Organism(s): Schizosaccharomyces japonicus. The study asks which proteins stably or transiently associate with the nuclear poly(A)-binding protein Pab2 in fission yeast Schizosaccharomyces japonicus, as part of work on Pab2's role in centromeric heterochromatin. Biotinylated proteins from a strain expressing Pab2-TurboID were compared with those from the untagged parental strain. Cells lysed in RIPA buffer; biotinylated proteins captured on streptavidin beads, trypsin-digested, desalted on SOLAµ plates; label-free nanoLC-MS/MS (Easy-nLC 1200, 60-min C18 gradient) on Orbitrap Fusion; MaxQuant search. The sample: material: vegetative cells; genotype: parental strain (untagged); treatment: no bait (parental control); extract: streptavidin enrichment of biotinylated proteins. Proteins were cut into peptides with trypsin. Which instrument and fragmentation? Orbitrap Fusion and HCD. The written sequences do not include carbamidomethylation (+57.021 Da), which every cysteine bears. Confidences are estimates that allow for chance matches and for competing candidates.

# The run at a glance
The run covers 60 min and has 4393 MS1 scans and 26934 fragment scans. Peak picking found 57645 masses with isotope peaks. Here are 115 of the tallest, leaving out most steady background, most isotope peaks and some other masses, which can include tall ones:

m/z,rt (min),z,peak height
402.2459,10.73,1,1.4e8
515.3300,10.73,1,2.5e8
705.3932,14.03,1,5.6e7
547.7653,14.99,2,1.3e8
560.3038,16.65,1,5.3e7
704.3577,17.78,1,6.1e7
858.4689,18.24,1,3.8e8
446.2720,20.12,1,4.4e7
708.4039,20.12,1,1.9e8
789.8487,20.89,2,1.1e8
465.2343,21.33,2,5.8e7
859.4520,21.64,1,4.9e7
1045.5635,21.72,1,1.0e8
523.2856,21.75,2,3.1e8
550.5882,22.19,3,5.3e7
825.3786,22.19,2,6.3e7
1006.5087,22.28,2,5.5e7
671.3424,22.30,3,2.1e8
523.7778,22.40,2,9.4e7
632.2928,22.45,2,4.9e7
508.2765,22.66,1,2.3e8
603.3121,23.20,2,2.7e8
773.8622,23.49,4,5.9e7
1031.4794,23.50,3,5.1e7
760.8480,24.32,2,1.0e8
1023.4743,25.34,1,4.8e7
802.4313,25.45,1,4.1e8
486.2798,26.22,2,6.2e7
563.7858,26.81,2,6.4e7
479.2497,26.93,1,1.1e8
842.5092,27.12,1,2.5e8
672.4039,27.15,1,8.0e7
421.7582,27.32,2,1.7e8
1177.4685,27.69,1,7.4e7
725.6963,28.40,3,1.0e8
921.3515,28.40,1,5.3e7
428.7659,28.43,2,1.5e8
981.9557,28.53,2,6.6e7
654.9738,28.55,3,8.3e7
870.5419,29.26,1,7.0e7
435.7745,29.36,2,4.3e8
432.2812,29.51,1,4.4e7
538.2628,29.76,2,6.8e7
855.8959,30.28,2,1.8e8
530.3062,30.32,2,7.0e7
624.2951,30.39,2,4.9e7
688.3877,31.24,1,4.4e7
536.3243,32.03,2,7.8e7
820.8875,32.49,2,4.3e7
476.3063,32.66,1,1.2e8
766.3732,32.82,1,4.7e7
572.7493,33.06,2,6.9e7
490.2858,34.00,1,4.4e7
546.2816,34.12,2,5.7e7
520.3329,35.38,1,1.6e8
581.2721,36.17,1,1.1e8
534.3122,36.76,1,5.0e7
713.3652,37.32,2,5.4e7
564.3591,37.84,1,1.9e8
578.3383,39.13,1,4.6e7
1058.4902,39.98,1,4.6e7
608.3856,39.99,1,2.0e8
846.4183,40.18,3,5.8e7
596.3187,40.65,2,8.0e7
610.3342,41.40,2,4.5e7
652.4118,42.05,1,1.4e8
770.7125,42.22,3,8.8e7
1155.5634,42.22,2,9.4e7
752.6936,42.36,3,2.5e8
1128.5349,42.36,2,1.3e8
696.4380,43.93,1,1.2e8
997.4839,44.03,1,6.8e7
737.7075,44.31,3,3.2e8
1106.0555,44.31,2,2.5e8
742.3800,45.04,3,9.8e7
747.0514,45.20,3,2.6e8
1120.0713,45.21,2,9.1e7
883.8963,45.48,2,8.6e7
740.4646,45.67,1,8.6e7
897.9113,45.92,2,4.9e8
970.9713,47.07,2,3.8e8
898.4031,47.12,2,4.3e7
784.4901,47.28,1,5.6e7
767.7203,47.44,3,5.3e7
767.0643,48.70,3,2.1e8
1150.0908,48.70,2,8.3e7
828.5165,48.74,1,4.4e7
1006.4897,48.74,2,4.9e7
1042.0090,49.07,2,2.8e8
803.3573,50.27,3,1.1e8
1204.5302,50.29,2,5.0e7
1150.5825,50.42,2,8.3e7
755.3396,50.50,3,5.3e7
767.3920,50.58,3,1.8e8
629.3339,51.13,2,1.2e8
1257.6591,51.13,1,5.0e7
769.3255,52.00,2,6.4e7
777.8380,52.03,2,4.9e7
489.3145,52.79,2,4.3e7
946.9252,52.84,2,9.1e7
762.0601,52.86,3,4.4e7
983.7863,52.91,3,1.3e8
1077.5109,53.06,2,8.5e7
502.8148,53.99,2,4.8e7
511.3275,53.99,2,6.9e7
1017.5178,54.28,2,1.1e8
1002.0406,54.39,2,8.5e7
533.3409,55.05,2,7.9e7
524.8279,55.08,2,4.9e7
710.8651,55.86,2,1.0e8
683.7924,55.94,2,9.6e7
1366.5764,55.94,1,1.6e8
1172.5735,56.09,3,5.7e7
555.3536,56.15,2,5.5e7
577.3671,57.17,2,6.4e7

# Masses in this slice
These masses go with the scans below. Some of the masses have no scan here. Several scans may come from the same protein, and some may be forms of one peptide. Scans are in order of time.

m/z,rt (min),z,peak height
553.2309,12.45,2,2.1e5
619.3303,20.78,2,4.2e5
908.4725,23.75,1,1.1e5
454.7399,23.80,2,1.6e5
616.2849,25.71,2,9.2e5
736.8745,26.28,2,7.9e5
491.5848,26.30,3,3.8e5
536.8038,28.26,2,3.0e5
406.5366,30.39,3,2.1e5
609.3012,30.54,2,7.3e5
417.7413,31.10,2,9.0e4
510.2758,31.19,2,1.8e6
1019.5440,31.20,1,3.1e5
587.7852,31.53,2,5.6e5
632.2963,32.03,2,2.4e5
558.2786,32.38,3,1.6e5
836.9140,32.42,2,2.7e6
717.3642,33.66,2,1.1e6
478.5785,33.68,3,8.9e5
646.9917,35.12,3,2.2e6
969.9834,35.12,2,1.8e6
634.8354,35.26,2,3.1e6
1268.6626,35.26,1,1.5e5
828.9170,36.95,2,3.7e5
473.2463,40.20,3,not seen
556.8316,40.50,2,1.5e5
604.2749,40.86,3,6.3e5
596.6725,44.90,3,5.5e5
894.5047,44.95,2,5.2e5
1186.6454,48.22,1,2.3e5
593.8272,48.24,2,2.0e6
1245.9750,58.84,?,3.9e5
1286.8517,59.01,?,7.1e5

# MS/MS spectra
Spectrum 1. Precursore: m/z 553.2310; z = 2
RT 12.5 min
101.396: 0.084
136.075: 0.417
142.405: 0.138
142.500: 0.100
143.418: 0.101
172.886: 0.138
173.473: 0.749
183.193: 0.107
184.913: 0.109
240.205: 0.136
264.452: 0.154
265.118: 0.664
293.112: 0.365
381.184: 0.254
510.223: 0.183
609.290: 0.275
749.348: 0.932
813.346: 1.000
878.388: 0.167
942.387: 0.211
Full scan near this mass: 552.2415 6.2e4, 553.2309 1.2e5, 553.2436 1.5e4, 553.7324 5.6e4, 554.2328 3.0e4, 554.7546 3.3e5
Ions assigned: [(136.075, "Y immonium"), (265.118, "a2"), (293.112, "b2"), (381.184, "y3"), (510.223, "y4"), (609.290, "y5"), (749.348, "y7-CH4SO"), (813.346, "y7"), (878.388, "y8-CH4SO"), (942.387, "y8")]
Top hit: YEGM(ox)VESM(ox)K (very high)

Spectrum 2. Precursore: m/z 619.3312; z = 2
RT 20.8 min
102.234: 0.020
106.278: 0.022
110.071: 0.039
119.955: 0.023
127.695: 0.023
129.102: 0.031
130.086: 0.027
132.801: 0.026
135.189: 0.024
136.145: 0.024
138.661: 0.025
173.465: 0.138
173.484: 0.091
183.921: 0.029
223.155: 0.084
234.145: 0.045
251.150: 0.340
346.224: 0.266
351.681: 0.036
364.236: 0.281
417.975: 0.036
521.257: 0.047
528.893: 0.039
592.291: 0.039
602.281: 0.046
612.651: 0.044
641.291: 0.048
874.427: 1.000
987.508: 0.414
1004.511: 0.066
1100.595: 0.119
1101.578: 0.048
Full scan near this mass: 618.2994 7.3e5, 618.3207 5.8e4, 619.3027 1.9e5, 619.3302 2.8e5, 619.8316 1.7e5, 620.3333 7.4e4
Ions assigned: [(110.071, "H immonium"), (129.102, "y1-H2O"), (130.086, "y1-NH3"), (223.155, "a2"), (234.145, "y2"), (251.150, "b2"), (346.224, "b3-H2O"), (364.236, "b3"), (521.257, "y5"), (592.291, "y6"), (874.427, "y9"), (987.508, "y10"), (1004.511, "b10"), (1100.595, "y11")]
Top hit: HLIPNAASAESK (very high)

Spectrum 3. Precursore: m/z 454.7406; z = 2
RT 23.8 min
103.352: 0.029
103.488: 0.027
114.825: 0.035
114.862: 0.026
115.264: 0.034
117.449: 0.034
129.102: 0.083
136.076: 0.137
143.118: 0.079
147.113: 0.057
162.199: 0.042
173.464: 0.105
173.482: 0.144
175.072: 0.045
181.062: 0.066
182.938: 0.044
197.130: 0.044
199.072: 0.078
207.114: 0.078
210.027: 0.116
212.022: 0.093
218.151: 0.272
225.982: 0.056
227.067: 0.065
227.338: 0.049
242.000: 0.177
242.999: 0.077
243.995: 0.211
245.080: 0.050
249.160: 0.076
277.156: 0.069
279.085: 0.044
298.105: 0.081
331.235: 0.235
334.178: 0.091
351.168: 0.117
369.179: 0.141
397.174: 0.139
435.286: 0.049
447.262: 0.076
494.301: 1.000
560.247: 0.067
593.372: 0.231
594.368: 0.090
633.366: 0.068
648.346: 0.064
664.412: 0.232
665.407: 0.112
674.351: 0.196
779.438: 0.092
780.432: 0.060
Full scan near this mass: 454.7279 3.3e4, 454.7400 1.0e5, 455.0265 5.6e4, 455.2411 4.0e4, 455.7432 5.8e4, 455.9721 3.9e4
Ions assigned: [(129.102, "y1-H2O"), (136.076, "Y immonium"), (147.113, "y1"), (218.151, "y2"), (227.067, "b2-H2O"), (245.080, "b2"), (249.160, "internal-YL-CO"), (277.156, "internal-YL"), (298.105, "b3-H2O"), (331.235, "y3"), (334.178, "internal-AVY"), (397.174, "b4-H2O"), (447.262, "internal-AVYL"), (494.301, "y4"), (560.247, "b5-H2O"), (593.372, "y5"), (664.412, "y6"), (779.438, "y7")]
Top hit: EDAVYLAK (very high)

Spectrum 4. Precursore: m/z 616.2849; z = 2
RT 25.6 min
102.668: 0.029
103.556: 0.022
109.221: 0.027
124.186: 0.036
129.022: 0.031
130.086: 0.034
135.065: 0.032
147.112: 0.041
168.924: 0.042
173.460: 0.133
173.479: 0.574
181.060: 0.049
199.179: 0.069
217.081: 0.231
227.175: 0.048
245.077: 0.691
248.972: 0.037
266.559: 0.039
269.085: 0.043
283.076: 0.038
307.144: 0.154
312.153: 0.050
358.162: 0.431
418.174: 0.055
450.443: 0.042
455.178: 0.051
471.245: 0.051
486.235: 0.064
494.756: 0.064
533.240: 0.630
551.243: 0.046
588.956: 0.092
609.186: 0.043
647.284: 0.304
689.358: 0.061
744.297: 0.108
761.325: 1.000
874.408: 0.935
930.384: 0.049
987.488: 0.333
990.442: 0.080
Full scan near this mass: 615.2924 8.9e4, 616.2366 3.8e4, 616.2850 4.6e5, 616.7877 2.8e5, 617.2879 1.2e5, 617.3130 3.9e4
Ions assigned: [(130.086, "y1-NH3"), (147.112, "y1"), (199.179, "internal-LL-CO"), (217.081, "a2"), (227.175, "internal-LL"), (245.077, "b2"), (307.144, "y2"), (358.162, "b3"), (418.174, "y3-H2O"), (471.245, "b4"), (533.240, "y4"), (647.284, "y5"), (744.297, "y6-NH3"), (761.325, "y6"), (874.408, "y7"), (987.488, "y8")]
Top hit: DELLNNPECK (very high)

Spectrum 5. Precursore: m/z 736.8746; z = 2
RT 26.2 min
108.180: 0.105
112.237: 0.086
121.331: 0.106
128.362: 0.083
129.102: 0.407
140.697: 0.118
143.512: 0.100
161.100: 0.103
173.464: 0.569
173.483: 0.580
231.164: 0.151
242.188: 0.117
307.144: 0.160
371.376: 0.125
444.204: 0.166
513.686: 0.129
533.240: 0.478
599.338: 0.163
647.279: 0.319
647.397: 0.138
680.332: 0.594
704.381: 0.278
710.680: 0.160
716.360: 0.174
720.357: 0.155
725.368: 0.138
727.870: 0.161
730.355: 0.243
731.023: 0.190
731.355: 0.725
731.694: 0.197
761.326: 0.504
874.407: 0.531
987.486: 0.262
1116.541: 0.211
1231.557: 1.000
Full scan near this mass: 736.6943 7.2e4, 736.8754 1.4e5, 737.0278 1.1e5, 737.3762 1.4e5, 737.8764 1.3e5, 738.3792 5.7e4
Against scan 4, the neutral mass is about 241.18 Da heavier. The peaks in common include that scan's y2, y4, y5, y6, y7 and y8. Shifted by that mass: that scan's b3 to 599.338 (b5 here).
Ions assigned: [(129.102, "y1-H2O"), (242.188, "b2"), (307.144, "y2"), (533.240, "y4"), (599.338, "b5"), (647.279, "y5"), (680.332, "y11^2+"), (727.870, "precursor-H2O^2+"), (761.326, "y6"), (874.407, "y7"), (987.486, "y8"), (1116.541, "y9"), (1231.557, "y10")]
Top hit: IKDELLNNPECK (very high)

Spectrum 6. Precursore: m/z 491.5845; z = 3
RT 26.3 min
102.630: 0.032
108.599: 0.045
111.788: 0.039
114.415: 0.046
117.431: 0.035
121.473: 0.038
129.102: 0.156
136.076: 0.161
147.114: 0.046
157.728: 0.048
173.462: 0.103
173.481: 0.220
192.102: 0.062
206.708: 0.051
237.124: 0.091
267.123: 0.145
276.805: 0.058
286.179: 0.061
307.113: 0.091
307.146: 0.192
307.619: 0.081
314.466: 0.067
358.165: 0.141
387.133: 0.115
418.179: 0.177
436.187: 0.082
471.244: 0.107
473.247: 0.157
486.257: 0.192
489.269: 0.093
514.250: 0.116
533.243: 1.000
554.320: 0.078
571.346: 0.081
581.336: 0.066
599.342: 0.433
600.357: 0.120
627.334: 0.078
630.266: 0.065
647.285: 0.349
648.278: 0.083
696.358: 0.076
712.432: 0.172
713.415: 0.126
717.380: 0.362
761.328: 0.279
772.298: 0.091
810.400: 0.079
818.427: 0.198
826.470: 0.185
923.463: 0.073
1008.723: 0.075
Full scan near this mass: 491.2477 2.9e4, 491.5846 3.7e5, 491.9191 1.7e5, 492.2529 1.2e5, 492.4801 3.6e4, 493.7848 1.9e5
Same neutral mass as scan 5, in a different charge state and at about the same time. The peaks in common include that scan's b5, y2, y4, y5 and y6.
Ions assigned: [(129.102, "y1-H2O"), (147.114, "y1"), (267.123, "y4^2+"), (307.146, "y2"), (358.165, "internal-DEL"), (387.133, "internal-PEC"), (418.179, "y3-H2O"), (436.187, "y3"), (471.244, "internal-DELL"), (486.257, "b4"), (533.243, "y4"), (571.346, "a5"), (581.336, "b5-H2O"), (599.342, "b5"), (630.266, "y5-NH3"), (647.285, "y5"), (712.432, "b6"), (761.328, "y6"), (826.470, "b7")]
Top hit: IKDELLNNPECK (very high)

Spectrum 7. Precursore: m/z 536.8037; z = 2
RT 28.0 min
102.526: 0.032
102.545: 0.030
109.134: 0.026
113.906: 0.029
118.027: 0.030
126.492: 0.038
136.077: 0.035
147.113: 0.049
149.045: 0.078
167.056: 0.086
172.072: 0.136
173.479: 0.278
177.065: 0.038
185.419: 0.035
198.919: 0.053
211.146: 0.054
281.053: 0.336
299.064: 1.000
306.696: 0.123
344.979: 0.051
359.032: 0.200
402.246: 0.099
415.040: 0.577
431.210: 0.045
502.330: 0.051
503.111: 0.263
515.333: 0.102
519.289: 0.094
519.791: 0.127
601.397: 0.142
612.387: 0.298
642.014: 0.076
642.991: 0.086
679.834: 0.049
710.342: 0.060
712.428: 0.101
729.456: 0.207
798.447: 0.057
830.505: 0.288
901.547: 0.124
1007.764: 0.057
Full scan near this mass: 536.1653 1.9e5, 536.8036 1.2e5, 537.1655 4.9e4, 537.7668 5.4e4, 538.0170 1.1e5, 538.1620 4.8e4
Ions assigned: [(147.113, "y1"), (172.072, "b2"), (502.330, "y4"), (601.397, "y5"), (712.428, "y6-NH3"), (729.456, "y6"), (830.505, "y7"), (901.547, "y8")]
Top hit: GNATQVELIK (very high)

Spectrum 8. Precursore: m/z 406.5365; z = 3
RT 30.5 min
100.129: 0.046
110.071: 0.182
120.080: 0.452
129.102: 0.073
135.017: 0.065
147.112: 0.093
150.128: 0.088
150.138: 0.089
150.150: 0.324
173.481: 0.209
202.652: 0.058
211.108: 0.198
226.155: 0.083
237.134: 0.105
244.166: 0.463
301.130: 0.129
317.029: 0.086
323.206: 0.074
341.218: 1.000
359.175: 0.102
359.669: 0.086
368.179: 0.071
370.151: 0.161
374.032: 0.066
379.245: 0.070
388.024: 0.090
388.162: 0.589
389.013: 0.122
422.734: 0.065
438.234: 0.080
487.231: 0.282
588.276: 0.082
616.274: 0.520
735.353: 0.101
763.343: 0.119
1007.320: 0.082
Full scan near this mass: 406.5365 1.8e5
Ions assigned: [(110.071, "H immonium"), (120.080, "F immonium"), (129.102, "y1-H2O"), (147.112, "y1"), (226.155, "y2-H2O"), (237.134, "internal-HV"), (244.166, "y2"), (301.130, "internal-YH"), (323.206, "y3-H2O"), (341.218, "y3"), (370.151, "b3-H2O"), (388.162, "b3"), (438.234, "y4-NH3"), (487.231, "b4"), (588.276, "a5"), (616.274, "b5"), (763.343, "b6")]
Top hit: SYHVEFNPPK (very high)

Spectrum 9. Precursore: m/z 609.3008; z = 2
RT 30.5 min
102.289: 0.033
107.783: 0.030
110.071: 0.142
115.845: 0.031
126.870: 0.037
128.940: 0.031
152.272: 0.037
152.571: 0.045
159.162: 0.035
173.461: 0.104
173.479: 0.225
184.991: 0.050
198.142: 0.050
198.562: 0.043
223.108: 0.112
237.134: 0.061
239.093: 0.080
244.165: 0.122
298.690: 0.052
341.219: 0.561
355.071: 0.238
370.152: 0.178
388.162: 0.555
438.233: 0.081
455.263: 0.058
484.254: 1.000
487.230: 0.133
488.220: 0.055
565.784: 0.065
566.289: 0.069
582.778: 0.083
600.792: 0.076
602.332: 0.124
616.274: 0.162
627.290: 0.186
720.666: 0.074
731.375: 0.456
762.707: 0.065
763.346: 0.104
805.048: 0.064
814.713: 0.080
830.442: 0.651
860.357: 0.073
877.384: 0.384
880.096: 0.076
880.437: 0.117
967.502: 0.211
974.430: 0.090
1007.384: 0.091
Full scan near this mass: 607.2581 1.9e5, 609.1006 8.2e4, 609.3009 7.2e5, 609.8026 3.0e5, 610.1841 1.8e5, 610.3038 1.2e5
The same neutral mass as scan 8, at another charge and at about the same time. Recurring here: that scan's b3, b4, b5, b6, y2 and y3.
Ions assigned: [(110.071, "H immonium"), (223.108, "a2"), (237.134, "internal-HV"), (244.165, "y2"), (341.219, "y3"), (370.152, "b3-H2O"), (388.162, "b3"), (438.233, "y4-NH3"), (455.263, "y4"), (484.254, "y8^2+"), (487.230, "b4"), (565.784, "y9^2+"), (566.289, "y9^2+ iso1"), (600.792, "precursor-NH3^2+"), (602.332, "y5"), (616.274, "b5"), (731.375, "y6"), (763.346, "b6"), (830.442, "y7"), (860.357, "b7-NH3"), (877.384, "b7"), (967.502, "y8"), (974.430, "b8")]
Top hit: SYHVEFNPPK (very high)

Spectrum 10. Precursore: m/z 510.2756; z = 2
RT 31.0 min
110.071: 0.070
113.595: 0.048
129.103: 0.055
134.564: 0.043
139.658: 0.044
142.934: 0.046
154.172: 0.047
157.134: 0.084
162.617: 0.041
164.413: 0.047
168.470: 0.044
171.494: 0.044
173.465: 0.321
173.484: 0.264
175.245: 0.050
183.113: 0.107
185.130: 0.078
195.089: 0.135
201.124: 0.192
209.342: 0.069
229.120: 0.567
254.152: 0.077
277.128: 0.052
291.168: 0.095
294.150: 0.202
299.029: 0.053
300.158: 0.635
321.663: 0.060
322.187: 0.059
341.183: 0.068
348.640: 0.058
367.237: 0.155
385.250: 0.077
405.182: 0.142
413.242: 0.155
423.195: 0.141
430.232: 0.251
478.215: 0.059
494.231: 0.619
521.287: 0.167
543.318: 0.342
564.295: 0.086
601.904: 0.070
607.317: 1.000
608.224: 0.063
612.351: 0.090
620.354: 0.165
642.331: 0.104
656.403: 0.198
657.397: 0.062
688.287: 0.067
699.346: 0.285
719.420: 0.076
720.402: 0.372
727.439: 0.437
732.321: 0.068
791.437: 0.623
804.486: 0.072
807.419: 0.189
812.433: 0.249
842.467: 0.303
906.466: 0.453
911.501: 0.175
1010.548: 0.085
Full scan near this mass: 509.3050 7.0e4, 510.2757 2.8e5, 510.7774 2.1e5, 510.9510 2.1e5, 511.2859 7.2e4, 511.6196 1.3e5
Ions assigned: [(129.103, "y1-H2O"), (157.134, "internal-AL-CO"), (185.130, "internal-AL"), (201.124, "a2"), (229.120, "b2"), (294.150, "y2"), (300.158, "b3"), (385.250, "a4"), (405.182, "y3-H2O"), (413.242, "b4"), (423.195, "y3"), (430.232, "y4-CH4SO"), (494.231, "y4"), (543.318, "y5-CH4SO"), (607.317, "y5"), (656.403, "y6-CH4SO"), (720.402, "y6"), (727.439, "y7-CH4SO"), (791.437, "y7"), (842.467, "y8-CH4SO"), (906.466, "y8")]
Top hit: LDALLAEM(ox)K (very high)
Likely co-fragmented peptide: GHINVVVIGHVDSGK [z=3] - b2 195.089, y3 291.168, b5 521.287, b6 620.354, y7 699.346, b7 719.420, y8 812.433, y9 911.501

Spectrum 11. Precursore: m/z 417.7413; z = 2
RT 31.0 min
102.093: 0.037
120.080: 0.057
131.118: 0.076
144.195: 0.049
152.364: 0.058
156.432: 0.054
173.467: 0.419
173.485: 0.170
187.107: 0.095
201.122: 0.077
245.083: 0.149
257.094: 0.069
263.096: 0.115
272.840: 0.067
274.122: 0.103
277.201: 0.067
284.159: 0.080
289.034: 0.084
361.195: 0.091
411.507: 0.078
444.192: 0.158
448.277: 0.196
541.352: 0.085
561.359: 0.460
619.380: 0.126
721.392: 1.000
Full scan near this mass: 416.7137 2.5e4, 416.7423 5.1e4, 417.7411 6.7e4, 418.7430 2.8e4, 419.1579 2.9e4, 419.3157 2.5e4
Ions assigned: [(201.122, "internal-LS"), (274.122, "b2"), (361.195, "y6^2+"), (448.277, "y4"), (561.359, "y5"), (721.392, "y6")]
Top hit: ICLSTLK (low)

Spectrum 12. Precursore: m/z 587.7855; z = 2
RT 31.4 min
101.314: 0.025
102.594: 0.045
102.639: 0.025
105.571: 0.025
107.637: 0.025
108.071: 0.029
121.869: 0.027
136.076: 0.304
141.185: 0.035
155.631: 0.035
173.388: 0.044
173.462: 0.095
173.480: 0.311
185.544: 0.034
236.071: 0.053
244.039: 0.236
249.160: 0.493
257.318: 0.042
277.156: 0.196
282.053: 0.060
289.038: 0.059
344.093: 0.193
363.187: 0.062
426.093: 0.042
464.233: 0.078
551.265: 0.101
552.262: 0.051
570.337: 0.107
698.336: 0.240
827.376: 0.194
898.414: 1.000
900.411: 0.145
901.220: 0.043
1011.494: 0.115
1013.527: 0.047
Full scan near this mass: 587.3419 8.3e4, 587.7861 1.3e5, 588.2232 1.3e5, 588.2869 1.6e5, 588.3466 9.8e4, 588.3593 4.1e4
Ions assigned: [(136.076, "Y immonium"), (249.160, "a2"), (277.156, "b2"), (363.187, "y3"), (464.233, "y4"), (551.265, "y5"), (698.336, "y6"), (827.376, "y7"), (898.414, "y8"), (1011.494, "y9")]
Top hit: YLAEFSTSEK (very high)

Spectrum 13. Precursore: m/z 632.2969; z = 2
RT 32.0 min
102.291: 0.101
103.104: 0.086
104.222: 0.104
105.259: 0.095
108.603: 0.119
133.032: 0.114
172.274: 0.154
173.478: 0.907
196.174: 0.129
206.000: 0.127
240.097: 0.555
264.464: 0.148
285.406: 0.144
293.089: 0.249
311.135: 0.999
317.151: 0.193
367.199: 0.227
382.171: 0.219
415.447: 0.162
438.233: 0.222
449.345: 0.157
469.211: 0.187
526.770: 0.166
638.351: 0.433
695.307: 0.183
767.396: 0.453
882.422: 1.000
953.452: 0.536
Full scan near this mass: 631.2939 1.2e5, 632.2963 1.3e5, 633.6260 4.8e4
Ions assigned: [(240.097, "b2"), (311.135, "b3"), (367.199, "y3"), (382.171, "b4"), (438.233, "y4"), (638.351, "y6"), (767.396, "y7"), (882.422, "y8"), (953.452, "y9")]
Top hit: (pyro)-QQAADESLAGYK (very high)

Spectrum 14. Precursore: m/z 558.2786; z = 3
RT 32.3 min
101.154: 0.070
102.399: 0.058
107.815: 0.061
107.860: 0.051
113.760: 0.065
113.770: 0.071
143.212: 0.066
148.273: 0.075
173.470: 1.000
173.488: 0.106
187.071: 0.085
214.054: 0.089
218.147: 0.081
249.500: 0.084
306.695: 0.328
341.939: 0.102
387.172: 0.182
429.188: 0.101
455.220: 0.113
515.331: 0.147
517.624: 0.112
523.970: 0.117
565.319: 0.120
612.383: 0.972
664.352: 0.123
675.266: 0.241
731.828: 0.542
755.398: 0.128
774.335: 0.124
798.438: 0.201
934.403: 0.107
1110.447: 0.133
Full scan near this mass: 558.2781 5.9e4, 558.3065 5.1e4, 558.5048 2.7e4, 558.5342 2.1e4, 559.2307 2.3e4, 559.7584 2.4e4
Ions assigned: [(306.695, "y5^2+"), (515.331, "y4"), (612.383, "y5"), (675.266, "b6"), (774.335, "b7")]
Top hit: VPM(ox)TDDVTGEPLVQR (high)

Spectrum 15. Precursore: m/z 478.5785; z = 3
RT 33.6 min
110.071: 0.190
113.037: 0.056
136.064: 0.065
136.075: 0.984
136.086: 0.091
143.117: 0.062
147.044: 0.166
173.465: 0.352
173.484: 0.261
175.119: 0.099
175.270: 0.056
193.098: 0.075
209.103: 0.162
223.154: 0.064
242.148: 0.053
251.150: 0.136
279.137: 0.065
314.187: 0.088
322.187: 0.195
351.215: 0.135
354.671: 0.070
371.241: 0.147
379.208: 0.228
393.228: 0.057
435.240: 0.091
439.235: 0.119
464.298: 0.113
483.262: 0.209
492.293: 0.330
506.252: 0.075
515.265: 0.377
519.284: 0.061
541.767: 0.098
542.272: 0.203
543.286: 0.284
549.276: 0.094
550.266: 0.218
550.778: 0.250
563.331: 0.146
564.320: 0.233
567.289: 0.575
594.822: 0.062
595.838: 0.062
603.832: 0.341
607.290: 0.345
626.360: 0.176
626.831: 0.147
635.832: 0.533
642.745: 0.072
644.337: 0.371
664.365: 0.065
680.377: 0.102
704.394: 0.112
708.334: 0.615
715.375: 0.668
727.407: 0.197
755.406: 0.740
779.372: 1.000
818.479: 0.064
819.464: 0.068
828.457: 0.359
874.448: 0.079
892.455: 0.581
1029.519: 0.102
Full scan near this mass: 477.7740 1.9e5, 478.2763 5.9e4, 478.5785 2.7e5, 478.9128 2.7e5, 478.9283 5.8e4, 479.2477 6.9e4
Ions assigned: [(110.071, "H immonium"), (136.075, "Y immonium"), (175.119, "y1"), (193.098, "a2"), (209.103, "internal-AH"), (223.154, "internal-HL-CO"), (242.148, "internal-GIA"), (251.150, "internal-HL"), (322.187, "internal-IAH"), (354.671, "y6^2+"), (371.241, "y3-CH4SO"), (379.208, "internal-GIAH"), (435.240, "y3"), (483.262, "y9-CH4SO^2+"), (506.252, "y9-H2O^2+"), (515.265, "y9^2+"), (542.272, "b5"), (543.286, "y5-CH4SO"), (550.266, "y4"), (550.778, "y10^2+"), (603.832, "y12-CH4SO^2+"), (607.290, "y5"), (626.831, "y12-H2O^2+"), (635.832, "y12^2+"), (644.337, "y6-CH4SO"), (708.334, "y6"), (715.375, "y7-CH4SO"), (779.372, "y7"), (828.457, "y8-CH4SO"), (874.448, "y8-H2O"), (892.455, "y8"), (1029.519, "y9")]
Top hit: YGIAHLATGDM(ox)LR (very high)

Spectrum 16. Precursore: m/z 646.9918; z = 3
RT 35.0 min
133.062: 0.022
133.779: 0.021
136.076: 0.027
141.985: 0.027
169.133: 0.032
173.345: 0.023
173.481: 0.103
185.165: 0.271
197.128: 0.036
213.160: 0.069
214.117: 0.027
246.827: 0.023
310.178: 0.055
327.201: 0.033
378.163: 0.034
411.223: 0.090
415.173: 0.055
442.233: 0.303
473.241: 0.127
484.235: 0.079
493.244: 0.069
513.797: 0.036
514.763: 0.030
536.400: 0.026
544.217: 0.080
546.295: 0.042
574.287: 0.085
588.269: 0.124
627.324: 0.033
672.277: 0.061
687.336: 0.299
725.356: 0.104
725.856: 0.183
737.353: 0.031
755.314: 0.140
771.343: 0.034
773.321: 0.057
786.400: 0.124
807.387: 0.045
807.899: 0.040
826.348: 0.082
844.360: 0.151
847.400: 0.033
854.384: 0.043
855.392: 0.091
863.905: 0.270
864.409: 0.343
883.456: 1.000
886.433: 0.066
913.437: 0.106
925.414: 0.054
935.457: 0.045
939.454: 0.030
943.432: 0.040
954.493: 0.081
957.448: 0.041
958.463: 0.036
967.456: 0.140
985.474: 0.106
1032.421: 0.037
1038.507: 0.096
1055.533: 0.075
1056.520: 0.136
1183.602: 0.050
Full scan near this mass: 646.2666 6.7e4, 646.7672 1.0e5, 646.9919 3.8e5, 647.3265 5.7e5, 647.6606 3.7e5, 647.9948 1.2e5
Ions assigned: [(136.076, "Y immonium"), (169.133, "internal-PV-CO"), (185.165, "a2"), (197.128, "internal-PV"), (213.160, "b2"), (214.117, "internal-VN"), (310.178, "y2"), (327.201, "b3"), (411.223, "internal-PVVD"), (415.173, "internal-NYH"), (442.233, "y7^2+"), (473.241, "y3"), (484.235, "b8-H2O^2+"), (493.244, "b8^2+"), (544.217, "internal-NYHE"), (574.287, "internal-PVVDY"), (588.269, "y4"), (627.324, "b5"), (687.336, "y5"), (725.356, "y12^2+"), (737.353, "internal-PVVDYY"), (786.400, "y6"), (855.392, "y14-NH3^2+"), (863.905, "y14^2+"), (864.409, "y14^2+ iso1"), (883.456, "y7"), (913.437, "y15^2+"), (954.493, "y8"), (967.456, "b8-H2O"), (985.474, "b8"), (1038.507, "b9-H2O"), (1055.533, "y9"), (1056.520, "b9"), (1183.602, "y10")]
Top hit: LVNYHEQTAPVVDYYK (very high)

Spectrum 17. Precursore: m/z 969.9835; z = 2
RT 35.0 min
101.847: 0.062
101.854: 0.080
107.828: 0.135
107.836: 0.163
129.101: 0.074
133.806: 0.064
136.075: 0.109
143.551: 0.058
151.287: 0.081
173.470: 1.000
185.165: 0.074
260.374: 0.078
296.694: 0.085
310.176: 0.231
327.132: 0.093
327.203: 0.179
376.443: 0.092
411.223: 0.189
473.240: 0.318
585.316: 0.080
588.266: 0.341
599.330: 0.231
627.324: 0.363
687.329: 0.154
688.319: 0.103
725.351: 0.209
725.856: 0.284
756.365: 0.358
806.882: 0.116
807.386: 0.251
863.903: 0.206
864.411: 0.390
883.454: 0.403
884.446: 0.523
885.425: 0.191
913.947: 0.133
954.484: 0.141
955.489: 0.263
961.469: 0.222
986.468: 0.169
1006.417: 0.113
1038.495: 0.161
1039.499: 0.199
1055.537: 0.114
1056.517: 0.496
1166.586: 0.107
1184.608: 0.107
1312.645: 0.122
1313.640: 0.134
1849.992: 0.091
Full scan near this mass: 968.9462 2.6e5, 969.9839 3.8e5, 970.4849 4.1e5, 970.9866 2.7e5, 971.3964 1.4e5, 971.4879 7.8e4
The same neutral mass as scan 16, at another charge and at about the same time. Recurring here: scan 16's y3, y4, y5, y7, y8, y9, y12^2+ and y14^2+.
Ions assigned: [(129.101, "y1-H2O"), (136.075, "Y immonium"), (185.165, "a2"), (310.176, "y2"), (327.132, "internal-YY"), (327.203, "b3"), (411.223, "internal-PVVD"), (473.240, "y3"), (588.266, "y4"), (599.330, "a5"), (627.324, "b5"), (687.329, "y5"), (725.351, "y12^2+"), (725.856, "y12^2+ iso1"), (756.365, "b6"), (806.882, "y13^2+"), (863.903, "y14^2+"), (864.411, "y14^2+ iso1"), (883.454, "y7"), (954.484, "y8"), (961.469, "precursor-NH3^2+"), (1038.495, "b9-H2O"), (1039.499, "b9-H2O iso1"), (1055.537, "y9"), (1056.517, "b9"), (1166.586, "y10-NH3"), (1312.645, "y11"), (1313.640, "y11 iso1")]
Top hit: LVNYHEQTAPVVDYYK (very high)

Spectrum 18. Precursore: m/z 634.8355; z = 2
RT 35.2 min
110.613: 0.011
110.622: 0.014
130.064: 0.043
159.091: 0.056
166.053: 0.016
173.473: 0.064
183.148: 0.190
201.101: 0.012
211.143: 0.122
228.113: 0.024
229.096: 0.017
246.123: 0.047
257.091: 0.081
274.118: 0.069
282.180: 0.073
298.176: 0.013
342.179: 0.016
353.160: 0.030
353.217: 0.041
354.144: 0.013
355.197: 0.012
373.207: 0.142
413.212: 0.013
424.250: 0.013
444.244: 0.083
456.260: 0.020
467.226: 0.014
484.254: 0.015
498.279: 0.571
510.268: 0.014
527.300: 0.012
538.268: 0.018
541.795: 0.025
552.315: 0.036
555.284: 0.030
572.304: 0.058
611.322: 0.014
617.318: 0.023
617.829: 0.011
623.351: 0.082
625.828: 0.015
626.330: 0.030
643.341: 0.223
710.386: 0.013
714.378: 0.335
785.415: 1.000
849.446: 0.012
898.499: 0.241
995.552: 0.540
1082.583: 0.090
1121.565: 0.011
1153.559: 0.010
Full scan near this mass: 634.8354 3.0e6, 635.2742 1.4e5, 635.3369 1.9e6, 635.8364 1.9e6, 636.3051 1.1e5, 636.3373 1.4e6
Ions assigned: [(159.091, "W immonium"), (183.148, "internal-PI-CO"), (211.143, "internal-PI"), (246.123, "a2"), (274.118, "b2"), (282.180, "internal-PIA"), (298.176, "internal-SPI"), (342.179, "internal-AAAQ"), (353.160, "b3-H2O"), (353.217, "internal-PIAA"), (355.197, "y3-H2O"), (373.207, "y3"), (444.244, "y4"), (456.260, "a4"), (484.254, "b4"), (498.279, "y10^2+"), (541.795, "y11^2+"), (552.315, "internal-PIAAAQ"), (572.304, "y5"), (625.828, "precursor-H2O^2+"), (626.330, "b6"), (643.341, "y6"), (714.378, "y7"), (785.415, "y8"), (898.499, "y9"), (995.552, "y10"), (1082.583, "y11")]
Top hit: WSPIAAAQAPEK (very high)

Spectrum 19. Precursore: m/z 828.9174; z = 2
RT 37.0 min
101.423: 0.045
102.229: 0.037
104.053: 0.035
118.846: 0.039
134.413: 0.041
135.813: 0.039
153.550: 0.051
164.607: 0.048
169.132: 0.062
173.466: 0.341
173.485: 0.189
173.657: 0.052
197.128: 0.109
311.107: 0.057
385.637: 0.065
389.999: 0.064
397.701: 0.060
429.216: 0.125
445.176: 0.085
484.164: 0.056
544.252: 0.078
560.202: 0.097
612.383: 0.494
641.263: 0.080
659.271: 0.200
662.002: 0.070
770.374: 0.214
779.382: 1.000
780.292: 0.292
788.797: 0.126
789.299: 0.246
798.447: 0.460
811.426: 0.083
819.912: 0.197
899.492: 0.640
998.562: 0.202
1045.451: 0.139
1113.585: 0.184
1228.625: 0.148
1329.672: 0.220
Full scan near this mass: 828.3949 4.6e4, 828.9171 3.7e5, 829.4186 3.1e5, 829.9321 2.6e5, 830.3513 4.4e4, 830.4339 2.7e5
Ions assigned: [(104.053, "M immonium"), (169.132, "a2"), (197.128, "b2"), (429.216, "b4"), (445.176, "internal-PMTD"), (560.202, "internal-PMTDD"), (612.383, "y5"), (641.263, "b6-H2O"), (659.271, "b6"), (770.374, "y14-H2O^2+"), (779.382, "y14^2+"), (798.447, "y7"), (819.912, "precursor-H2O^2+"), (899.492, "y8"), (998.562, "y9"), (1045.451, "b10"), (1113.585, "y10"), (1228.625, "y11"), (1329.672, "y12")]
Top hit: VPMTDDVTGEPLVQR (very high)

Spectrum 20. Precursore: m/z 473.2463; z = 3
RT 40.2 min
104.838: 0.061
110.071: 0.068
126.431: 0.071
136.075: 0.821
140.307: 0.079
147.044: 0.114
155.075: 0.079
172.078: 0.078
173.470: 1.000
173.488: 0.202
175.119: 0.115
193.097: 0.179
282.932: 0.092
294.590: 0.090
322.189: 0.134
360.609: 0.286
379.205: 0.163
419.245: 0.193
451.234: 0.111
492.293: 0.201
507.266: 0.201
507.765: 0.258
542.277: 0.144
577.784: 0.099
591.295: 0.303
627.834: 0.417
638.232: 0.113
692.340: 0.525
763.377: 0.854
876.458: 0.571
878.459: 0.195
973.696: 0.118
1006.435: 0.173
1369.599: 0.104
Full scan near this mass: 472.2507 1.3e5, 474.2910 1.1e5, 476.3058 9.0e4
Compared with scan 15, this peptide measures about 16.00 Da lighter. Shared peaks include that scan's b5 and y1. Shifted by that mass: that scan's y3 to 419.245, y5 to 591.295, y6 to 692.340, y7 to 763.377, y8 to 876.458.
Ions assigned: [(110.071, "H immonium"), (136.075, "Y immonium"), (175.119, "y1"), (193.097, "a2"), (322.189, "internal-IAH"), (419.245, "y3"), (507.266, "y9^2+"), (542.277, "b5"), (591.295, "y5"), (627.834, "y12^2+"), (692.340, "y6"), (763.377, "y7"), (876.458, "y8")]
Top hit: YGIAHLATGDMLR (very high)

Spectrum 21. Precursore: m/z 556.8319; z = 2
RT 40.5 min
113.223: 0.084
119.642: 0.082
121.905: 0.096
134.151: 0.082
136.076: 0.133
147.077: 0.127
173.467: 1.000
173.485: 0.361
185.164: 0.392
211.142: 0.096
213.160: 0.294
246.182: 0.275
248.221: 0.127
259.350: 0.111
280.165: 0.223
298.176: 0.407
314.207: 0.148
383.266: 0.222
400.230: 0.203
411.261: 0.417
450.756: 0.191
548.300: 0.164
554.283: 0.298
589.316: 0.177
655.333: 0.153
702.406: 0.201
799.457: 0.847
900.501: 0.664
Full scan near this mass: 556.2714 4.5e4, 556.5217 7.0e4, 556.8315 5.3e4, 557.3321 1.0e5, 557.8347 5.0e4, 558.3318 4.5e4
Ions assigned: [(185.164, "a2"), (211.142, "internal-PI"), (213.160, "b2"), (246.182, "y2"), (280.165, "internal-VTP-H2O"), (298.176, "internal-VTP"), (314.207, "b3"), (383.266, "a4"), (400.230, "y7^2+"), (411.261, "b4"), (450.756, "y8^2+"), (554.283, "internal-PIIDD"), (589.316, "y5"), (702.406, "y6"), (799.457, "y7"), (900.501, "y8")]
Top hit: LVTPIIDDVK (very high)

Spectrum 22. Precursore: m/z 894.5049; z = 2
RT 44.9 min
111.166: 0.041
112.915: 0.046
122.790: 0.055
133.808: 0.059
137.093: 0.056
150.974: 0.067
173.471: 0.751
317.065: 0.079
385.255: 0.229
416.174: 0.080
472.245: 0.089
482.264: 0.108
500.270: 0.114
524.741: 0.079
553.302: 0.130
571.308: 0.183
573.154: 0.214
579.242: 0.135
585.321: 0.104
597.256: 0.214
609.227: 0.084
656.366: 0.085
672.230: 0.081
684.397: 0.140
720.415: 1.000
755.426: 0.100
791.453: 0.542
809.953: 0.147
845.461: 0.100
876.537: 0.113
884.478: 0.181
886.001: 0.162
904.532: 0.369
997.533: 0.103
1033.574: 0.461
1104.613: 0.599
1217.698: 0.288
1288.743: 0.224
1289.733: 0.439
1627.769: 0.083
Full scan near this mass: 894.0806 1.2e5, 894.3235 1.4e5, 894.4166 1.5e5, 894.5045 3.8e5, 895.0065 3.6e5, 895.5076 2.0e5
Ions assigned: [(385.255, "y3"), (482.264, "b5-H2O"), (500.270, "b5"), (553.302, "b6-H2O"), (571.308, "b6"), (684.397, "b7"), (720.415, "y6"), (755.426, "b8"), (791.453, "y7"), (884.478, "b9"), (886.001, "precursor-NH3^2+"), (904.532, "y8"), (1033.574, "y9"), (1104.613, "y10"), (1217.698, "y11"), (1288.743, "y12")]
Top hit: VASEIALAELAPTHPIR (very high)

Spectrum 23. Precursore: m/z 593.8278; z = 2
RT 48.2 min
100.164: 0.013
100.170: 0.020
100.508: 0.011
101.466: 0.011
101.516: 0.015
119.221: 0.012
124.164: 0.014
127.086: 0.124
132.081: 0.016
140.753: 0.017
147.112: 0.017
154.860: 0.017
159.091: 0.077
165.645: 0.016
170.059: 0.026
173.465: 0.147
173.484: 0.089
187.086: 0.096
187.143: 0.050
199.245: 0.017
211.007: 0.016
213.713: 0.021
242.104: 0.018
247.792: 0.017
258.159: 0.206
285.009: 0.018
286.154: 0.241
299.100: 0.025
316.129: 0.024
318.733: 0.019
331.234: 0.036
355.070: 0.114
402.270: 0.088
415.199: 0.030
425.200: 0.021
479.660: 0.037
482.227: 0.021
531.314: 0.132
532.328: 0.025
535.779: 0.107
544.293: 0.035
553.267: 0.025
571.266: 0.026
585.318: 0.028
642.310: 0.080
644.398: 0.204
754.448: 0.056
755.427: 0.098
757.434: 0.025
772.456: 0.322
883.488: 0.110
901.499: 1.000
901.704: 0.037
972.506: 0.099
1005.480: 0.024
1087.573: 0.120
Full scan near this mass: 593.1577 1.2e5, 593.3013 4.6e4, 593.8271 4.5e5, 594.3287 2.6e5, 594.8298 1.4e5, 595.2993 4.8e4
Ions assigned: [(147.112, "y1"), (159.091, "W immonium"), (258.159, "a2"), (286.154, "b2"), (316.129, "internal-WE"), (331.234, "y3"), (402.270, "y4"), (415.199, "b3"), (531.314, "y5"), (535.779, "y9-NH3^2+"), (544.293, "y9^2+"), (585.318, "precursor-NH3^2+"), (644.398, "y6"), (754.448, "y7-H2O"), (755.427, "y7-NH3"), (772.456, "y7"), (883.488, "y8-H2O"), (901.499, "y8"), (1087.573, "y9")]
Top hit: VWEQIEAALK (very high)

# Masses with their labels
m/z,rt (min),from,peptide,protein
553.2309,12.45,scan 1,YEGM(ox)VESM(ox)K,rad24
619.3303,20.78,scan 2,HLIPNAASAESK,rad24
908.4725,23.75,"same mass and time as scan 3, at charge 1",EDAVYLAK,rad24
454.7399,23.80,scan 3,EDAVYLAK,rad24
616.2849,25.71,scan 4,DELLNNPECK,adk1
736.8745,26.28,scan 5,IKDELLNNPECK,adk1
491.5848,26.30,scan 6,IKDELLNNPECK,adk1
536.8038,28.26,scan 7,GNATQVELIK,rad24
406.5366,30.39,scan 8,SYHVEFNPPK,adk1
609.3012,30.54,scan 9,SYHVEFNPPK,adk1
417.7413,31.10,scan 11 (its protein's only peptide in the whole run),ICLSTLK (only a guess),"ubc13, if the peptide is right (rests on one peptide)"
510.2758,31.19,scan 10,LDALLAEM(ox)K,adk1
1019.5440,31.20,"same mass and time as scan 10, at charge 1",LDALLAEM(ox)K,adk1
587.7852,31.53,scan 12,YLAEFSTSEK,rad24
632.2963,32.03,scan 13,(pyro)-QQAADESLAGYK,rad24
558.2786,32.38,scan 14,VPM(ox)TDDVTGEPLVQR,adk1
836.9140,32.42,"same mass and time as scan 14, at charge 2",VPM(ox)TDDVTGEPLVQR,adk1
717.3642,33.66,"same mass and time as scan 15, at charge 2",YGIAHLATGDM(ox)LR,adk1
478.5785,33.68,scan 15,YGIAHLATGDM(ox)LR,adk1
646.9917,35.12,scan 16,LVNYHEQTAPVVDYYK,adk1
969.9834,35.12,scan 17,LVNYHEQTAPVVDYYK,adk1
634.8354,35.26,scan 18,WSPIAAAQAPEK,adk1
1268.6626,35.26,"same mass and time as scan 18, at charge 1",WSPIAAAQAPEK,adk1
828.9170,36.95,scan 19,VPMTDDVTGEPLVQR,adk1
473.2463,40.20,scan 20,YGIAHLATGDMLR,adk1
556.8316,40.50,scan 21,LVTPIIDDVK,his2
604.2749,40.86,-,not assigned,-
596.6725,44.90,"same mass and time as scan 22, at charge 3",VASEIALAELAPTHPIR,rad24
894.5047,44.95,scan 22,VASEIALAELAPTHPIR,rad24
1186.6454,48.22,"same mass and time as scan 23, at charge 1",VWEQIEAALK,adk1
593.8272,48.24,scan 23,VWEQIEAALK,adk1
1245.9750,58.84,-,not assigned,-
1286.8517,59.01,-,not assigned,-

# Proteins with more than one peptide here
- Scans 1, 2, 3, 7, 12, 13 and 22: 7 peptides of 14-3-3 family protein Rad24 (rad24, B6K202). These scans cover residues 7-14, 22-30, 76-85, 109-120, 133-142 and 144-172 of its 277 residues.
- Scans 4, 5, 6, 8, 9, 10, 14, 15, 16, 17, 18, 19, 20 and 23: 9 peptides of Adenylate kinase (adk1, B6JZJ8). These scans cover residues 27-39, 71-82, 100-108, 140-164, 176-191 and 196-217 of its 220 residues.